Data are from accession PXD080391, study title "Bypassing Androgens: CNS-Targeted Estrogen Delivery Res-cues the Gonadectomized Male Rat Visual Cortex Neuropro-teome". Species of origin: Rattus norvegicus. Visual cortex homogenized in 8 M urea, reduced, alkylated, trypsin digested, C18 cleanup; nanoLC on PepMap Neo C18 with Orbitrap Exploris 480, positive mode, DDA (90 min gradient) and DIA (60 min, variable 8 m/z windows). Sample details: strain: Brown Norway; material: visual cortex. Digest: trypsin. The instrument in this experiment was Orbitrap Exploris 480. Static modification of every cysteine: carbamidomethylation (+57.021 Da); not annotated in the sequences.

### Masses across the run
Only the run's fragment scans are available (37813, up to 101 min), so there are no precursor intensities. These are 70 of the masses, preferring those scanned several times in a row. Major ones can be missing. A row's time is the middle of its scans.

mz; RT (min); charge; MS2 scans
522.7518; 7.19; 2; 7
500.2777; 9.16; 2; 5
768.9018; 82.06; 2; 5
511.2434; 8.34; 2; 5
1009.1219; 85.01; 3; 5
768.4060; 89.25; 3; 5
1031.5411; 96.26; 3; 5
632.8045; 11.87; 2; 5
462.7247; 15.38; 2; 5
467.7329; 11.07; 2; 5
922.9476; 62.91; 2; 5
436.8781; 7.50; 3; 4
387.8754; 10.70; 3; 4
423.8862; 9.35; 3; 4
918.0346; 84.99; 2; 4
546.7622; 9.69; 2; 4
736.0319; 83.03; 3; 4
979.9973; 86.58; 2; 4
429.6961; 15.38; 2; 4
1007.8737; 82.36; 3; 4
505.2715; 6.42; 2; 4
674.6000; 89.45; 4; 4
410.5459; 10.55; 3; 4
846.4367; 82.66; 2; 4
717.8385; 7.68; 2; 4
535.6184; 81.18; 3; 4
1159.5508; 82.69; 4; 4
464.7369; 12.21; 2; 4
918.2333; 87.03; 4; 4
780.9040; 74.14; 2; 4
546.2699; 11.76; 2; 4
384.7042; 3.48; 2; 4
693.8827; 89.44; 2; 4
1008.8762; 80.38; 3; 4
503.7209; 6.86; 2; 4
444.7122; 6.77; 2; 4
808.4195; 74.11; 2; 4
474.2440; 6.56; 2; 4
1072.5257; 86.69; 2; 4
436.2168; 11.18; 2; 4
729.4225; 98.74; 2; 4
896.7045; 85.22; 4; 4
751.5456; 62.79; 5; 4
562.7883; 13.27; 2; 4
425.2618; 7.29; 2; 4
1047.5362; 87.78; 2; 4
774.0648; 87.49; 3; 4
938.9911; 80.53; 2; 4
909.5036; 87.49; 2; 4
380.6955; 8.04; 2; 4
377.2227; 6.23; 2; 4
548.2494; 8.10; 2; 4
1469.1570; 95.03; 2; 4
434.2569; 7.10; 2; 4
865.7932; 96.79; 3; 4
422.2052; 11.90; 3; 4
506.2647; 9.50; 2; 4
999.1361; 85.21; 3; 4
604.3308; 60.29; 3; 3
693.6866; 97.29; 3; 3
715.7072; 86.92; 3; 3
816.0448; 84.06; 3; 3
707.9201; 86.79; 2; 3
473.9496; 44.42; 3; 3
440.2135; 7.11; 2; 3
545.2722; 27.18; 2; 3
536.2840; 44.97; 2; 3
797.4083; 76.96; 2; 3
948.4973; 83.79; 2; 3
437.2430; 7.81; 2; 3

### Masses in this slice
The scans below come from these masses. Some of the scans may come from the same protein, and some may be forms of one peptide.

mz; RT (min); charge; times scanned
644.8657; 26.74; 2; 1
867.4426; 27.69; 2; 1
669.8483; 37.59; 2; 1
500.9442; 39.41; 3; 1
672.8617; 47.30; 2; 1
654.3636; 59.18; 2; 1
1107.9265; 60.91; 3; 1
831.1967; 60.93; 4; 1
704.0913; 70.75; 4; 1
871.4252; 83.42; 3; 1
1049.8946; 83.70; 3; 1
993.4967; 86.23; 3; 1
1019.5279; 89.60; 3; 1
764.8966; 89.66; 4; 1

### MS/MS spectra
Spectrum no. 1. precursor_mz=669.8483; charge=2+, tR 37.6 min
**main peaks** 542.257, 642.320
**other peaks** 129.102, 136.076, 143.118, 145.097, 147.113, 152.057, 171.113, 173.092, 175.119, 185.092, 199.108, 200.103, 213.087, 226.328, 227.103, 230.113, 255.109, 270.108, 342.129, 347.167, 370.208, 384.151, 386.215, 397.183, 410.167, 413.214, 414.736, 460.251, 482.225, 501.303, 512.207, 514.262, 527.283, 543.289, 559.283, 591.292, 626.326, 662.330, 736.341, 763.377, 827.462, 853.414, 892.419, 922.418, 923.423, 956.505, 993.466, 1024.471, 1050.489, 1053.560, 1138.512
Peaks accounted for:
- y1-H2O, 129.102
- a2, 143.118
- y1, 147.113
- b2, 171.113
- y5, 501.303
- y10^2, 527.283
- y8, 827.462
- y9, 956.505
- y10, 1053.560
Assignment: GLDPEPTQPGTVK
Conf.: fairly high
From: Neural cell adhesion molecule 1 (Ncam1, A0A8I6ACD2)

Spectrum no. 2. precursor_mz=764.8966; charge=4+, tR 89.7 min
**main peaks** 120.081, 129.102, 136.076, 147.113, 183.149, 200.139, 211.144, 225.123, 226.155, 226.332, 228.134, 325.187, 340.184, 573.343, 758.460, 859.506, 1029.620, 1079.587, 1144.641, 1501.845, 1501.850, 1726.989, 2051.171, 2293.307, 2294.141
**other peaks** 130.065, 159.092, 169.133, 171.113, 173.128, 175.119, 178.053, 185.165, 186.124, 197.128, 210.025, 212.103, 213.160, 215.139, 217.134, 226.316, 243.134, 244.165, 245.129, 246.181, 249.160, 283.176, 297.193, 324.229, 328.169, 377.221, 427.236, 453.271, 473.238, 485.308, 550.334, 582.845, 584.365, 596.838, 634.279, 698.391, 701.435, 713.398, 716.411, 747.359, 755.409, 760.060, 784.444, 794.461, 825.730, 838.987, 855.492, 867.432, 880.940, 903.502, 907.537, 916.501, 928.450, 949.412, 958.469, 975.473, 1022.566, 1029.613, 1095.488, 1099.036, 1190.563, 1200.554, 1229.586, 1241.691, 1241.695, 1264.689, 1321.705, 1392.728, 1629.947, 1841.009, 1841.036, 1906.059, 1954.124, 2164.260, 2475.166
Peaks accounted for:
- F immonium, 120.081
- y1-H2O, 129.102
- y1, 147.113
- a2, 200.139
- b2, 228.134
- y22^3, 825.730
- y14^2, 880.940
- y22-NH3^2, 1229.586
- y22, 2475.166
Assignment: NLILKPGGSLDGMDMLQNFLQREPNQK
Conf.: low
From: Neurolysin, mitochondrial (Nln, P42676), if the peptide is right

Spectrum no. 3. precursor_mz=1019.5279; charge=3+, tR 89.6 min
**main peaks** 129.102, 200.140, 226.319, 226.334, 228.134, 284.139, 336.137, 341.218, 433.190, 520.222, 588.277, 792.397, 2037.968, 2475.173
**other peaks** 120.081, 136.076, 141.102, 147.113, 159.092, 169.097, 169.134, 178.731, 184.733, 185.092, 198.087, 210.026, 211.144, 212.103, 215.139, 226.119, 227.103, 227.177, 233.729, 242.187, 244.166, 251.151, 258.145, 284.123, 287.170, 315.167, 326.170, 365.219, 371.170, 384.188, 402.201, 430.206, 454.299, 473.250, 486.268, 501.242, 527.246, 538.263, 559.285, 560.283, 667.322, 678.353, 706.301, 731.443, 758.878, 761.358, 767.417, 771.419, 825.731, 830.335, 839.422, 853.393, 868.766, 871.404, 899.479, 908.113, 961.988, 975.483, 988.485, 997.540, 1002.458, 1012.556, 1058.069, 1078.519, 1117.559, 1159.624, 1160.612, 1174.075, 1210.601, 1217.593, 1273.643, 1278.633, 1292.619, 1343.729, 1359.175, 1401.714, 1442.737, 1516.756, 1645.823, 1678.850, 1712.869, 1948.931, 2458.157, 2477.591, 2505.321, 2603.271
Peaks accounted for:
- F immonium, 120.081
- y1-H2O, 129.102
- y1, 147.113
- a2, 200.140
- b2, 228.134
- y2-NH3, 258.145
- b3, 341.218
- b4, 454.299
- y4, 486.268
- y6, 771.419
- y7, 899.479
- y8, 1012.556
- y9, 1159.624
- y11, 1401.714
- y13, 1645.823
- y16, 1948.931
- y22-NH3, 2458.157
- y22, 2475.173
- y23, 2603.271
Assignment: NLILKPGGSLDGMDMLQNFLQREPNQK
Conf.: high
From: Neurolysin, mitochondrial (Nln, P42676)

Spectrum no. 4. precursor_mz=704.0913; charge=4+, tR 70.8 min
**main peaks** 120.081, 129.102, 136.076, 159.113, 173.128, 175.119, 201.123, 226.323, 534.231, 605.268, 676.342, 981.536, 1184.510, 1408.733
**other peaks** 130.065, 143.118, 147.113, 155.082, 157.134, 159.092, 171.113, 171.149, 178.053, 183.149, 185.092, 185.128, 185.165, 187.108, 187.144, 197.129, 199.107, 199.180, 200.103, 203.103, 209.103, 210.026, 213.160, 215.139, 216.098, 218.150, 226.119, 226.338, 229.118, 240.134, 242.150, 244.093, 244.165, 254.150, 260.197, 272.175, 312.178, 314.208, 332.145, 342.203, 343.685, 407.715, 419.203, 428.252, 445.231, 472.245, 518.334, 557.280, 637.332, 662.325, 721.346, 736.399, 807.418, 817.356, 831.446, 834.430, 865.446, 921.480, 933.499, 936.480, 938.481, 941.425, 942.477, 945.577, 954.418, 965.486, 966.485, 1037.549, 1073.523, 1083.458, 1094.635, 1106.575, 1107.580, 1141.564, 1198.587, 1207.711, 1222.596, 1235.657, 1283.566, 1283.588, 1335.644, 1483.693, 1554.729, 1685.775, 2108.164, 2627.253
Peaks accounted for:
- F immonium, 120.081
- a2, 159.113
- y1, 175.119
- b2, 187.108
- y5, 557.280
- y7, 817.356
- y8, 954.418
- y9, 1083.458
- y10, 1184.510
- y11, 1283.588
- y13, 1483.693
- y14, 1554.729
- y15, 1685.775
- y23, 2627.253
Assignment: SVPLRGFDQQMASLVTEHMESHGTR
Conf.: fairly high
From: Thioredoxin reductase 2, mitochondrial (Txnrd2, Q9Z0J5)

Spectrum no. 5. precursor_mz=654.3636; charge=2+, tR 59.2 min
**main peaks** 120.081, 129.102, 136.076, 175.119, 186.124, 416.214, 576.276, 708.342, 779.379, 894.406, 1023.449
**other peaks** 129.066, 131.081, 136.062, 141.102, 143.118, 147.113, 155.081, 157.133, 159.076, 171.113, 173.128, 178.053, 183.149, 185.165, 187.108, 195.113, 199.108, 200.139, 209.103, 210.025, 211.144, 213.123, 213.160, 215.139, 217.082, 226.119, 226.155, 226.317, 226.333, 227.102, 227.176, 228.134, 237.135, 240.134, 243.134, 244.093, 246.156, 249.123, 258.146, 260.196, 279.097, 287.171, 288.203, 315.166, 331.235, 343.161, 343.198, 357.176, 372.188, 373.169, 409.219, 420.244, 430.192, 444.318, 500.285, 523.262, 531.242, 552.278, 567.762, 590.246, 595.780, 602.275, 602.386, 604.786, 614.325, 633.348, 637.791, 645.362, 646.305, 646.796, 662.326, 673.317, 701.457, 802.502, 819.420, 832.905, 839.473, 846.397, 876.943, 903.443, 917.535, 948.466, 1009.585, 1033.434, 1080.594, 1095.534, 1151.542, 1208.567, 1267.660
Peaks accounted for:
- y1-H2O, 129.102
- Y immonium, 136.076
- y1, 147.113
- a2, 200.139
- b2, 228.134
- y2, 260.196
- y3, 331.235
- y4, 444.318
- b5-NH3, 590.246
- y6, 602.386
- p-H2O^2, 645.362
- y7, 701.457
- y8, 802.502
- b8-H2O, 846.397
- y9, 917.535
- y10, 1080.594
Assignment: QVYDTVGTIALK
Conf.: fairly high
From: Neurolysin, mitochondrial (Nln, P42676)
Further peaks fit a co-eluting peptide: PLENLEEEGLPKNPDLR (3+, m/z 655.01): y1 175.119, b2 211.144, y2 288.203, y4 500.285, y5 614.325, y7 839.473, y9 1009.585, y11 1267.660

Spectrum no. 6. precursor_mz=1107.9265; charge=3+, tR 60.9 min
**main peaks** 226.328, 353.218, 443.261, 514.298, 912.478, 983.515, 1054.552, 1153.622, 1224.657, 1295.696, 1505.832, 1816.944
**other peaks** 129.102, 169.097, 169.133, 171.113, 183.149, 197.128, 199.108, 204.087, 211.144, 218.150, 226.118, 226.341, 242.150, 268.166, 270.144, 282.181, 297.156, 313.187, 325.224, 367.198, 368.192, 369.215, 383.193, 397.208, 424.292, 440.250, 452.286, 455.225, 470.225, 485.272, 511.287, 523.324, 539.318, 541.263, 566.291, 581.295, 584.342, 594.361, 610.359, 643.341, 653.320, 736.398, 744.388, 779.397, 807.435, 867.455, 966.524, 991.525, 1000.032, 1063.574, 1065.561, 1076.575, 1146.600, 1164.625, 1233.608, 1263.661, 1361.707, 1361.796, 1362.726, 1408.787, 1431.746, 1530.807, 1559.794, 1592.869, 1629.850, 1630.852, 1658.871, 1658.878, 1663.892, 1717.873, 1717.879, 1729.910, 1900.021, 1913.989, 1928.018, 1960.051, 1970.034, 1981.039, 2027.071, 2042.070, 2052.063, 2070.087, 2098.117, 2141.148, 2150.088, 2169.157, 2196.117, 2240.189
Peaks accounted for:
- y1-H2O, 129.102
- internal PA, 169.097
- a2, 169.133
- internal AV, 171.113
- internal PL-CO, 183.149
- b2, 197.128
- internal PT, 199.108
- internal PL, 211.144
- y2, 218.150
- internal PQ, 226.118
- internal AAV, 242.150
- b3, 268.166
- internal PAT, 270.144
- internal PLA, 282.181
- internal APQ, 297.156
- internal SKP, 313.187
- internal PLAA, 353.218
- internal PTPA, 367.198
- internal APQA, 368.192
- b4, 369.215
- internal PSPT, 383.193
- internal PTPT, 397.208
- y4, 443.261
- internal PLAAV, 452.286
- internal PAGAAS, 455.225
- internal PATEA, 470.225
- internal PATSK, 485.272
- y5, 514.298
- internal PLAAVA, 523.324
- internal PSPTPT, 581.295
- b6, 584.342
- y6, 643.341
- y7, 744.388
- y9, 912.478
- b10, 966.524
- y10, 983.515
- y11, 1054.552
- b11, 1063.574
- b24-NH3^2, 1076.575
- y12, 1153.622
- b12, 1164.625
- y13, 1224.657
- y14, 1295.696
- b14, 1362.726
- y15, 1408.787
- b32-NH3^2, 1431.746
- y16, 1505.832
- b16, 1530.807
- y17, 1592.869
- b18, 1658.878
- y18, 1663.892
- b19, 1729.910
- b20, 1816.944
- b21, 1913.989
- y22, 1960.051
- b22, 2027.071
- b23, 2098.117
- a24, 2141.148
- b24, 2169.157
Assignment: VPATSKPSPTPTPTPAGAASPLAAVAAPATEAPQAK
Conf.: high
From: Neural cell adhesion molecule 1 (Ncam1, A0A8I6ACD2)

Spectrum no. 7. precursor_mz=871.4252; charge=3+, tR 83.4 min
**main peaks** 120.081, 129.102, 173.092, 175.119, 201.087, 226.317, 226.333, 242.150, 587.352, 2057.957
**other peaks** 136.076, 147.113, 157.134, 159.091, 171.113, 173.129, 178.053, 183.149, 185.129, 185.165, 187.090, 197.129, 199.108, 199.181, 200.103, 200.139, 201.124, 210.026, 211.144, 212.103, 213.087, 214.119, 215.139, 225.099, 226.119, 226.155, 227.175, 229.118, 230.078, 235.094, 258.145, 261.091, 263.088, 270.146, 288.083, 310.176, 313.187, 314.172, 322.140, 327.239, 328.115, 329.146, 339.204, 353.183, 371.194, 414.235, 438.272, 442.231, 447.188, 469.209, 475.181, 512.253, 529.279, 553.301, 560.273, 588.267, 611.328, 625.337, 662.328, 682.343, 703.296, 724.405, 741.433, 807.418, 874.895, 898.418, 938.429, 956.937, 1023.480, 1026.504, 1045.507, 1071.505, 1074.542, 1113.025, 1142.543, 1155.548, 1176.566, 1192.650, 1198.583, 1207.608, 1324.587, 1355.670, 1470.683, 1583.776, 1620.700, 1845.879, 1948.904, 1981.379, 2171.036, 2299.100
Peaks accounted for:
- F immonium, 120.081
- y1-H2O, 129.102
- Y immonium, 136.076
- y1, 147.113
- a2, 173.092
- b2, 201.087
- internal LGA, 242.150
- y2, 310.176
- b3, 314.172
- internal PDD, 328.115
- internal GALP, 339.204
- b4-H2O, 353.183
- b4, 371.194
- a5, 414.235
- y3, 438.272
- b5, 442.231
- internal PDDF, 475.181
- y4, 553.301
- internal PDDFI, 588.267
- y5, 682.343
- internal PDDFID, 703.296
- y7, 898.418
- y8, 1026.504
- y19-NH3^2, 1113.025
- y9, 1155.548
- y11, 1355.670
- y12, 1470.683
- y13, 1583.776
- y15, 1845.879
- y17, 2057.957
- y18, 2171.036
- y20, 2299.100
Assignment: AELGALPDDFIDSLEKTDEDKYK
Conf.: high
From: Neurolysin, mitochondrial (Nln, P42676)

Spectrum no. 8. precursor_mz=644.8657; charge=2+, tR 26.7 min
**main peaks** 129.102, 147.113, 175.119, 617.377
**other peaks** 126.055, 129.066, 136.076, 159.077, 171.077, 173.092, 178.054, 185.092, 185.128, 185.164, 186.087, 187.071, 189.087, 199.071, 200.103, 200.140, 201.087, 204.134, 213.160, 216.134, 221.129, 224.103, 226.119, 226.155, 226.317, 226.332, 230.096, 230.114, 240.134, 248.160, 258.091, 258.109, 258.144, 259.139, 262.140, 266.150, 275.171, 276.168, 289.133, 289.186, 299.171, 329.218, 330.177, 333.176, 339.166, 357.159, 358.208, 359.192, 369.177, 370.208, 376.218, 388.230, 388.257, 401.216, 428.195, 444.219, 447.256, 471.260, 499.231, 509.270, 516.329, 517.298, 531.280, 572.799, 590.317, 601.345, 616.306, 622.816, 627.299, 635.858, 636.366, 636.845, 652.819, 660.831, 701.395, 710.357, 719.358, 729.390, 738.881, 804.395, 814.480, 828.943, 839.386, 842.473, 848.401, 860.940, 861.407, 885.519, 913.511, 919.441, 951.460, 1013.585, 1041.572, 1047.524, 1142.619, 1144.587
Peaks accounted for:
- y1-H2O, 129.102
- y1, 147.113
- y2, 248.160
- y3-H2O, 358.208
- y3-NH3, 359.192
- y3, 376.218
- y4, 447.256
- b5, 616.306
- p-H2O^2, 635.858
- a6, 701.395
- b6, 729.390
- a7, 814.480
- b7, 842.473
- a8, 885.519
- b8, 913.511
- b9, 1041.572
- b10, 1142.619
Assignment: TRTEQLIAQTK
Conf.: high
From: Neurolysin, mitochondrial (Nln, P42676)

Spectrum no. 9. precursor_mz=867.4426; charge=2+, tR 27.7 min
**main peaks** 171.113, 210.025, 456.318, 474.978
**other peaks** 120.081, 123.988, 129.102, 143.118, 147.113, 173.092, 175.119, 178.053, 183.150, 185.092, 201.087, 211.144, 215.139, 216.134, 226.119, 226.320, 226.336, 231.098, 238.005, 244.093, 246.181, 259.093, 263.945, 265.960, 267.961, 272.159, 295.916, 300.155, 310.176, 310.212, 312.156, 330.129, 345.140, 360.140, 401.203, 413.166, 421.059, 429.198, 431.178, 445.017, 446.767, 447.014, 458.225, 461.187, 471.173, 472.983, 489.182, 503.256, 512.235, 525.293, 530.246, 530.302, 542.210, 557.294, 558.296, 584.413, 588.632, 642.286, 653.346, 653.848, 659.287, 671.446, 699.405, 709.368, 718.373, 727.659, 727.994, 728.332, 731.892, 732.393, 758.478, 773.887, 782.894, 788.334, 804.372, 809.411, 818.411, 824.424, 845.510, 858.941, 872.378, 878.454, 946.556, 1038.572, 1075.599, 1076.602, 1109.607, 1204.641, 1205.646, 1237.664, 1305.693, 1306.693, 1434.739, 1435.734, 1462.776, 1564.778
Peaks accounted for:
- y1-H2O, 129.102
- a2, 143.118
- y1, 147.113
- b2, 171.113
- y2, 246.181
- a3, 272.159
- b3, 300.155
- internal PLV, 310.212
- internal AEE, 330.129
- internal EET, 360.140
- a4, 401.203
- b4, 429.198
- internal AEET, 431.178
- y4, 456.318
- internal TEET, 461.187
- internal EETE, 489.182
- b5-H2O, 512.235
- b5, 530.246
- y5, 584.413
- y12^2, 653.346
- b6, 659.287
- y6, 671.446
- y7, 758.478
- b7, 788.334
- y8, 845.510
- y9, 946.556
- y10, 1075.599
- y11, 1204.641
- y12, 1305.693
- y13, 1434.739
Assignment: VAEETEETSSSKPLVK
Conf.: high
From: Craniofacial development protein 1 (Cfdp1, Q75UQ2)

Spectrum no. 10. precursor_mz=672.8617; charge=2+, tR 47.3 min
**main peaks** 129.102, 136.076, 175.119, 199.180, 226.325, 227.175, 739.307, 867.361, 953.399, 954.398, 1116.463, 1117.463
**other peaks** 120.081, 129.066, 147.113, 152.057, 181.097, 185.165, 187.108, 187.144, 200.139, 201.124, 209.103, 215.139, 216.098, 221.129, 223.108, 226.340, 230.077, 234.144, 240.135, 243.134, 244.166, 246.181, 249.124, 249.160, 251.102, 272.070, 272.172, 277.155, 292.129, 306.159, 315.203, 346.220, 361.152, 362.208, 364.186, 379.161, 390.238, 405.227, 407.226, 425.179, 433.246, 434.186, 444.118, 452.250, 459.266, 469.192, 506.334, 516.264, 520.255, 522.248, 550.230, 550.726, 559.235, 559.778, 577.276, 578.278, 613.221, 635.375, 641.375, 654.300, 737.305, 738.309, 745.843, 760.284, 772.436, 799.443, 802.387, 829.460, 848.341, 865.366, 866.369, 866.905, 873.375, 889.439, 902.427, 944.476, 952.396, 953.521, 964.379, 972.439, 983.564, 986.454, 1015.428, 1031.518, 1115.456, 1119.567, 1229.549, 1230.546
Peaks accounted for:
- F immonium, 120.081
- y1-H2O, 129.102
- y1, 147.113
- a2, 199.180
- b2, 227.175
- y2, 246.181
- y4, 506.334
- b5, 516.264
- y10^2, 559.778
- y5, 635.375
- y6, 772.436
- y7, 829.460
- y8, 944.476
- b9, 986.454
- y9, 1031.518
Assignment: LISSDGHEFIVK
Conf.: high
From: Elongin-C (Eloc, P83941)
Further peaks fit a co-eluting peptide: ILYSQCGDVMR (2+, m/z 671.32): y1 175.119, y2 306.159, b3 390.238, y3 405.227, y4 520.255, y5 577.276, y6 737.305, y7 865.366, y8 952.396, y9 1115.456

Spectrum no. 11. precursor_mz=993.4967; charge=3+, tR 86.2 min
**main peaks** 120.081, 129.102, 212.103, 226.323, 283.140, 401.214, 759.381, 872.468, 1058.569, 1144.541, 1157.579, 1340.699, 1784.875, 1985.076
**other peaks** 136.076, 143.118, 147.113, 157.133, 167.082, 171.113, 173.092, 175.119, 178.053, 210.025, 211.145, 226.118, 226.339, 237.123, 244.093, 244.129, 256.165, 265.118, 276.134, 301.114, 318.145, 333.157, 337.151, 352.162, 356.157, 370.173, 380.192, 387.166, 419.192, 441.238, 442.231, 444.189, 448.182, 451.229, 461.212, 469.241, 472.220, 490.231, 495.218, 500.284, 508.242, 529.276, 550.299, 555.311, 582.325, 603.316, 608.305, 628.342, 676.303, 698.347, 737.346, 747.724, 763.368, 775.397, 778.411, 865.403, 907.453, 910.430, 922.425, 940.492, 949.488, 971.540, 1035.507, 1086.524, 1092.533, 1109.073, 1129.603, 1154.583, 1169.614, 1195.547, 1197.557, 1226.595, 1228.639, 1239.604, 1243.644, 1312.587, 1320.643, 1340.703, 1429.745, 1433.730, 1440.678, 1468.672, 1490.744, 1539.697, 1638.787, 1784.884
Peaks accounted for:
- F immonium, 120.081
- a2, 143.118
- b2, 171.113
- y1, 175.119
- internal PNA, 283.140
- internal NAD, 301.114
- internal QGF, 333.157
- internal PNAS, 370.173
- y6^2, 380.192
- y3, 401.214
- internal GFQD, 448.182
- internal QGFQ, 461.212
- internal PNASV, 469.241
- internal PPNAD, 495.218
- y4, 500.284
- b6, 550.299
- internal PNASVI, 582.325
- internal PPNADL, 608.305
- y5, 628.342
- y6, 759.381
- b8, 778.411
- y7, 872.468
- b9, 907.453
- y8, 971.540
- b10, 1035.507
- y9, 1058.569
- b11, 1092.533
- y10, 1129.603
- y21^2, 1157.579
- b12, 1239.604
- y11, 1243.644
- y12, 1340.699
- b15, 1539.697
- b16, 1638.787
Assignment: VAPPNADLEQGFQDGVPNASVIMQVPER
Conf.: high
From: Mitochondrial fission factor (Mff, A0A0G2K2M2)

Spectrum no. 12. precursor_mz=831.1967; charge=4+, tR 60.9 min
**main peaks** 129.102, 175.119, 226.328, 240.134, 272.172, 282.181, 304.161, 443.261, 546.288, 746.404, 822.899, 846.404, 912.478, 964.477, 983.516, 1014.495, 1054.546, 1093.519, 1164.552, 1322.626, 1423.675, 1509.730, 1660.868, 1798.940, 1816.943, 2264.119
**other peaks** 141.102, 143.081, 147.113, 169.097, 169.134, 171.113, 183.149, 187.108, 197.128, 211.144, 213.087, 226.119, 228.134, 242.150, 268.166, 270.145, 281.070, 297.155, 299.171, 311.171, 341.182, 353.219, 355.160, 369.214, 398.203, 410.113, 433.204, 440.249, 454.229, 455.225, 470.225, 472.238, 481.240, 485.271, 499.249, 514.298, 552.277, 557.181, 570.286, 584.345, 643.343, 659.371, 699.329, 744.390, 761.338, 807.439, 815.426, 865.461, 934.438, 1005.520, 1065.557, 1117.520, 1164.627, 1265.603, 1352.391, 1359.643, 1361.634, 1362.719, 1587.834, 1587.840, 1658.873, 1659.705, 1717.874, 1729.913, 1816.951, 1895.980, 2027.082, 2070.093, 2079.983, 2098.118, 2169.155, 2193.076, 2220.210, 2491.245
The same neutral mass as scan 6, at another charge and at about the same time. Shared peaks include scan 6's b24, y4, y5, y6, y7, y9, y10 and y11.
Peaks accounted for:
- y1-H2O, 129.102
- y1, 147.113
- a2, 169.134
- b2, 197.128
- internal PAG, 226.119
- internal AAP, 240.134
- internal AAV, 242.150
- b3, 268.166
- internal PAT, 270.145
- internal PLA, 282.181
- internal APQ, 297.155
- internal AAPA, 311.171
- internal APAT, 341.182
- internal PLAA, 353.219
- b4, 369.214
- y4, 443.261
- internal PAGAAS, 455.225
- internal PATEA, 470.225
- internal PATSK, 485.271
- y5, 514.298
- b6, 584.345
- y6, 643.343
- y7, 744.390
- y8, 815.426
- y9, 912.478
- y10, 983.516
- y11, 1054.546
- b12, 1164.627
- b14, 1362.719
- b17, 1587.840
- b18, 1658.873
- b19, 1729.913
- b20-H2O, 1798.940
- b20, 1816.943
- b21-H2O, 1895.980
- b22, 2027.082
- b23, 2098.118
- b24, 2169.155
Assignment: VPATSKPSPTPTPTPAGAASPLAAVAAPATEAPQAK
Conf.: high
From: Neural cell adhesion molecule 1 (Ncam1, A0A8I6ACD2)

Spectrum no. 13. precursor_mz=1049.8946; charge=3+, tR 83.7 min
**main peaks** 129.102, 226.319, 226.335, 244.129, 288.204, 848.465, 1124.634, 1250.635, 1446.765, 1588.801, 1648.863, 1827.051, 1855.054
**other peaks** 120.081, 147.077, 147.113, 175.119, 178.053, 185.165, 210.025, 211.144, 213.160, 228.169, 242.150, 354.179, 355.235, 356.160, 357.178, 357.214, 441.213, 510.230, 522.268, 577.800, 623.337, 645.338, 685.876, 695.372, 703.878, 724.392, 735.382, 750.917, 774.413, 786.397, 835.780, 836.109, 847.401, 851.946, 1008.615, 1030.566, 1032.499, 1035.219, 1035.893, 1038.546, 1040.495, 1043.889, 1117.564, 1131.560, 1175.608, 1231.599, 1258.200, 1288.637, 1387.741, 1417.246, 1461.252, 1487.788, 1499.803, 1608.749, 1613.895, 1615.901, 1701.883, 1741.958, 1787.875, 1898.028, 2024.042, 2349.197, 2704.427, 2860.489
Peaks accounted for:
- F immonium, 120.081
- y1, 175.119
- a2, 185.165
- b2, 213.160
- y2, 288.204
- y12-NH3^2, 695.372
- y12^2, 703.878
- p-H2O^3, 1043.889
- y19-H2O^2, 1117.564
- b10, 1124.634
- y11, 1250.635
- b22^2, 1258.200
- b13, 1499.803
- y14, 1648.863
- b15, 1741.958
- b16, 1898.028
- y17, 2024.042
- y20, 2349.197
- b25, 2860.489
Assignment: VLTLSERPLDFLDLERPPPTPQSEEIR
Conf.: fairly high
From: Mitochondrial fission factor (Mff, A0A0G2K2M2)
Further peaks fit a co-eluting peptide: SRNITYLPAGQSVLLQLPQ (2+, m/z 1049.59): y1 147.077, y2 244.129, y3 357.214, b6 735.382, b7 848.465, b13 1387.741, b15 1613.895, b17 1855.054

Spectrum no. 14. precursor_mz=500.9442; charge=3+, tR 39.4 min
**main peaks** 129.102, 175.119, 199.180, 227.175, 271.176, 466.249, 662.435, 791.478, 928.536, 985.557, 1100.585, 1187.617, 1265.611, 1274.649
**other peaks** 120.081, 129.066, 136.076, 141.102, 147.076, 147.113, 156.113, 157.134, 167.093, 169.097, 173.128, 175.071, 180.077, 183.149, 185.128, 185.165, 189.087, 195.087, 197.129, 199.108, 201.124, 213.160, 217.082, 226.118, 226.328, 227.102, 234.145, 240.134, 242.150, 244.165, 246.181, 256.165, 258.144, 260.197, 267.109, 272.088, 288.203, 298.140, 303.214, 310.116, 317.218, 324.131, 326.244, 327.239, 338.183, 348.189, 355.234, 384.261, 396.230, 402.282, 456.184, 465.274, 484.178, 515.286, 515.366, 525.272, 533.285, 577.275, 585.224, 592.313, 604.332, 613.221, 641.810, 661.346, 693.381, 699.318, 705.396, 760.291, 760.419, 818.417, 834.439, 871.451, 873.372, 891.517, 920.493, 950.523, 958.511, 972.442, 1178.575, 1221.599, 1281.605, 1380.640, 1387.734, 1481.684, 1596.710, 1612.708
Relative to scan 10, the neutral mass is about 156.10 Da heavier. Shared peaks include scan 10's b2. Shifted by that mass: scan 10's y1 to 303.214 (y2 here), y2 to 402.282 (y3 here), y4 to 662.435 (y5 here), y5 to 791.478 (y6 here), y6 to 928.536 (y7 here).
Peaks accounted for:
- F immonium, 120.081
- internal SS-CO, 147.076
- internal GH-CO, 167.093
- internal IS-CO, 173.128
- internal SS, 175.071
- y1, 175.119
- internal IV-CO, 185.165
- internal GH, 195.087
- a2, 199.180
- internal IS, 201.124
- internal IV, 213.160
- b2, 227.175
- internal HE, 267.109
- y2, 303.214
- internal DGH, 310.116
- internal GHE, 324.131
- y3, 402.282
- y4, 515.366
- y5, 662.435
- y6, 791.478
- y7, 928.536
- y8, 985.557
- y9, 1100.585
- y10, 1187.617
- y11, 1274.649
- y12, 1387.734
Assignment: LISSDGHEFIVKR
Conf.: high
From: Elongin-C (Eloc, P83941)
Further peaks fit a co-eluting peptide: APEIMLNSK (2+, m/z 501.77): y1 147.113, b2 169.097, y2 234.145, b3 298.140, y3 348.189, y5 592.313, y6 705.396, y7 834.439

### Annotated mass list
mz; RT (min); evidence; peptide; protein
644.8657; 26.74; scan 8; TRTEQLIAQTK; Nln
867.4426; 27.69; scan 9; VAEETEETSSSKPLVK; Cfdp1
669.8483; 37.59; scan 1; GLDPEPTQPGTVK; Ncam1
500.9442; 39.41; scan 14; LISSDGHEFIVKR; Eloc
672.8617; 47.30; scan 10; LISSDGHEFIVK; Eloc
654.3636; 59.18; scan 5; QVYDTVGTIALK; Nln
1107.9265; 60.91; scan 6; VPATSKPSPTPTPTPAGAASPLAAVAAPATEAPQAK; Ncam1
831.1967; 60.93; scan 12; VPATSKPSPTPTPTPAGAASPLAAVAAPATEAPQAK; Ncam1
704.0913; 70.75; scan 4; SVPLRGFDQQMASLVTEHMESHGTR; Txnrd2
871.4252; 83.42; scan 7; AELGALPDDFIDSLEKTDEDKYK; Nln
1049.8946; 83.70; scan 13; VLTLSERPLDFLDLERPPPTPQSEEIR; Mff
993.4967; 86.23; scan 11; VAPPNADLEQGFQDGVPNASVIMQVPER; Mff
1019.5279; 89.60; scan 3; NLILKPGGSLDGMDMLQNFLQREPNQK; Nln
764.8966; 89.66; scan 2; NLILKPGGSLDGMDMLQNFLQREPNQK (uncertain); Nln, if the peptide is right

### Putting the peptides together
- Scans 1, 6 and 12: 2 peptides of Neural cell adhesion molecule 1 (Ncam1, A0A8I6ACD2). These scans cover residues 940-975 and 983-995 of its 1119 residues.
- Scans 3, 5, 7 and 8: 4 peptides of Neurolysin, mitochondrial (Nln, P42676). These scans cover residues 59-81, 218-240 and 667-693 of its 704 residues. Scan 2 may belong here too.
- Scans 10 and 14: 2 peptides of Elongin-C (Eloc, P83941). These scans cover residues 21-33 of its 112 residues.
- Scans 11 and 13: 2 peptides of Mitochondrial fission factor (Mff, A0A0G2K2M2). These scans cover residues 55-82 and 119-145 of its 353 residues.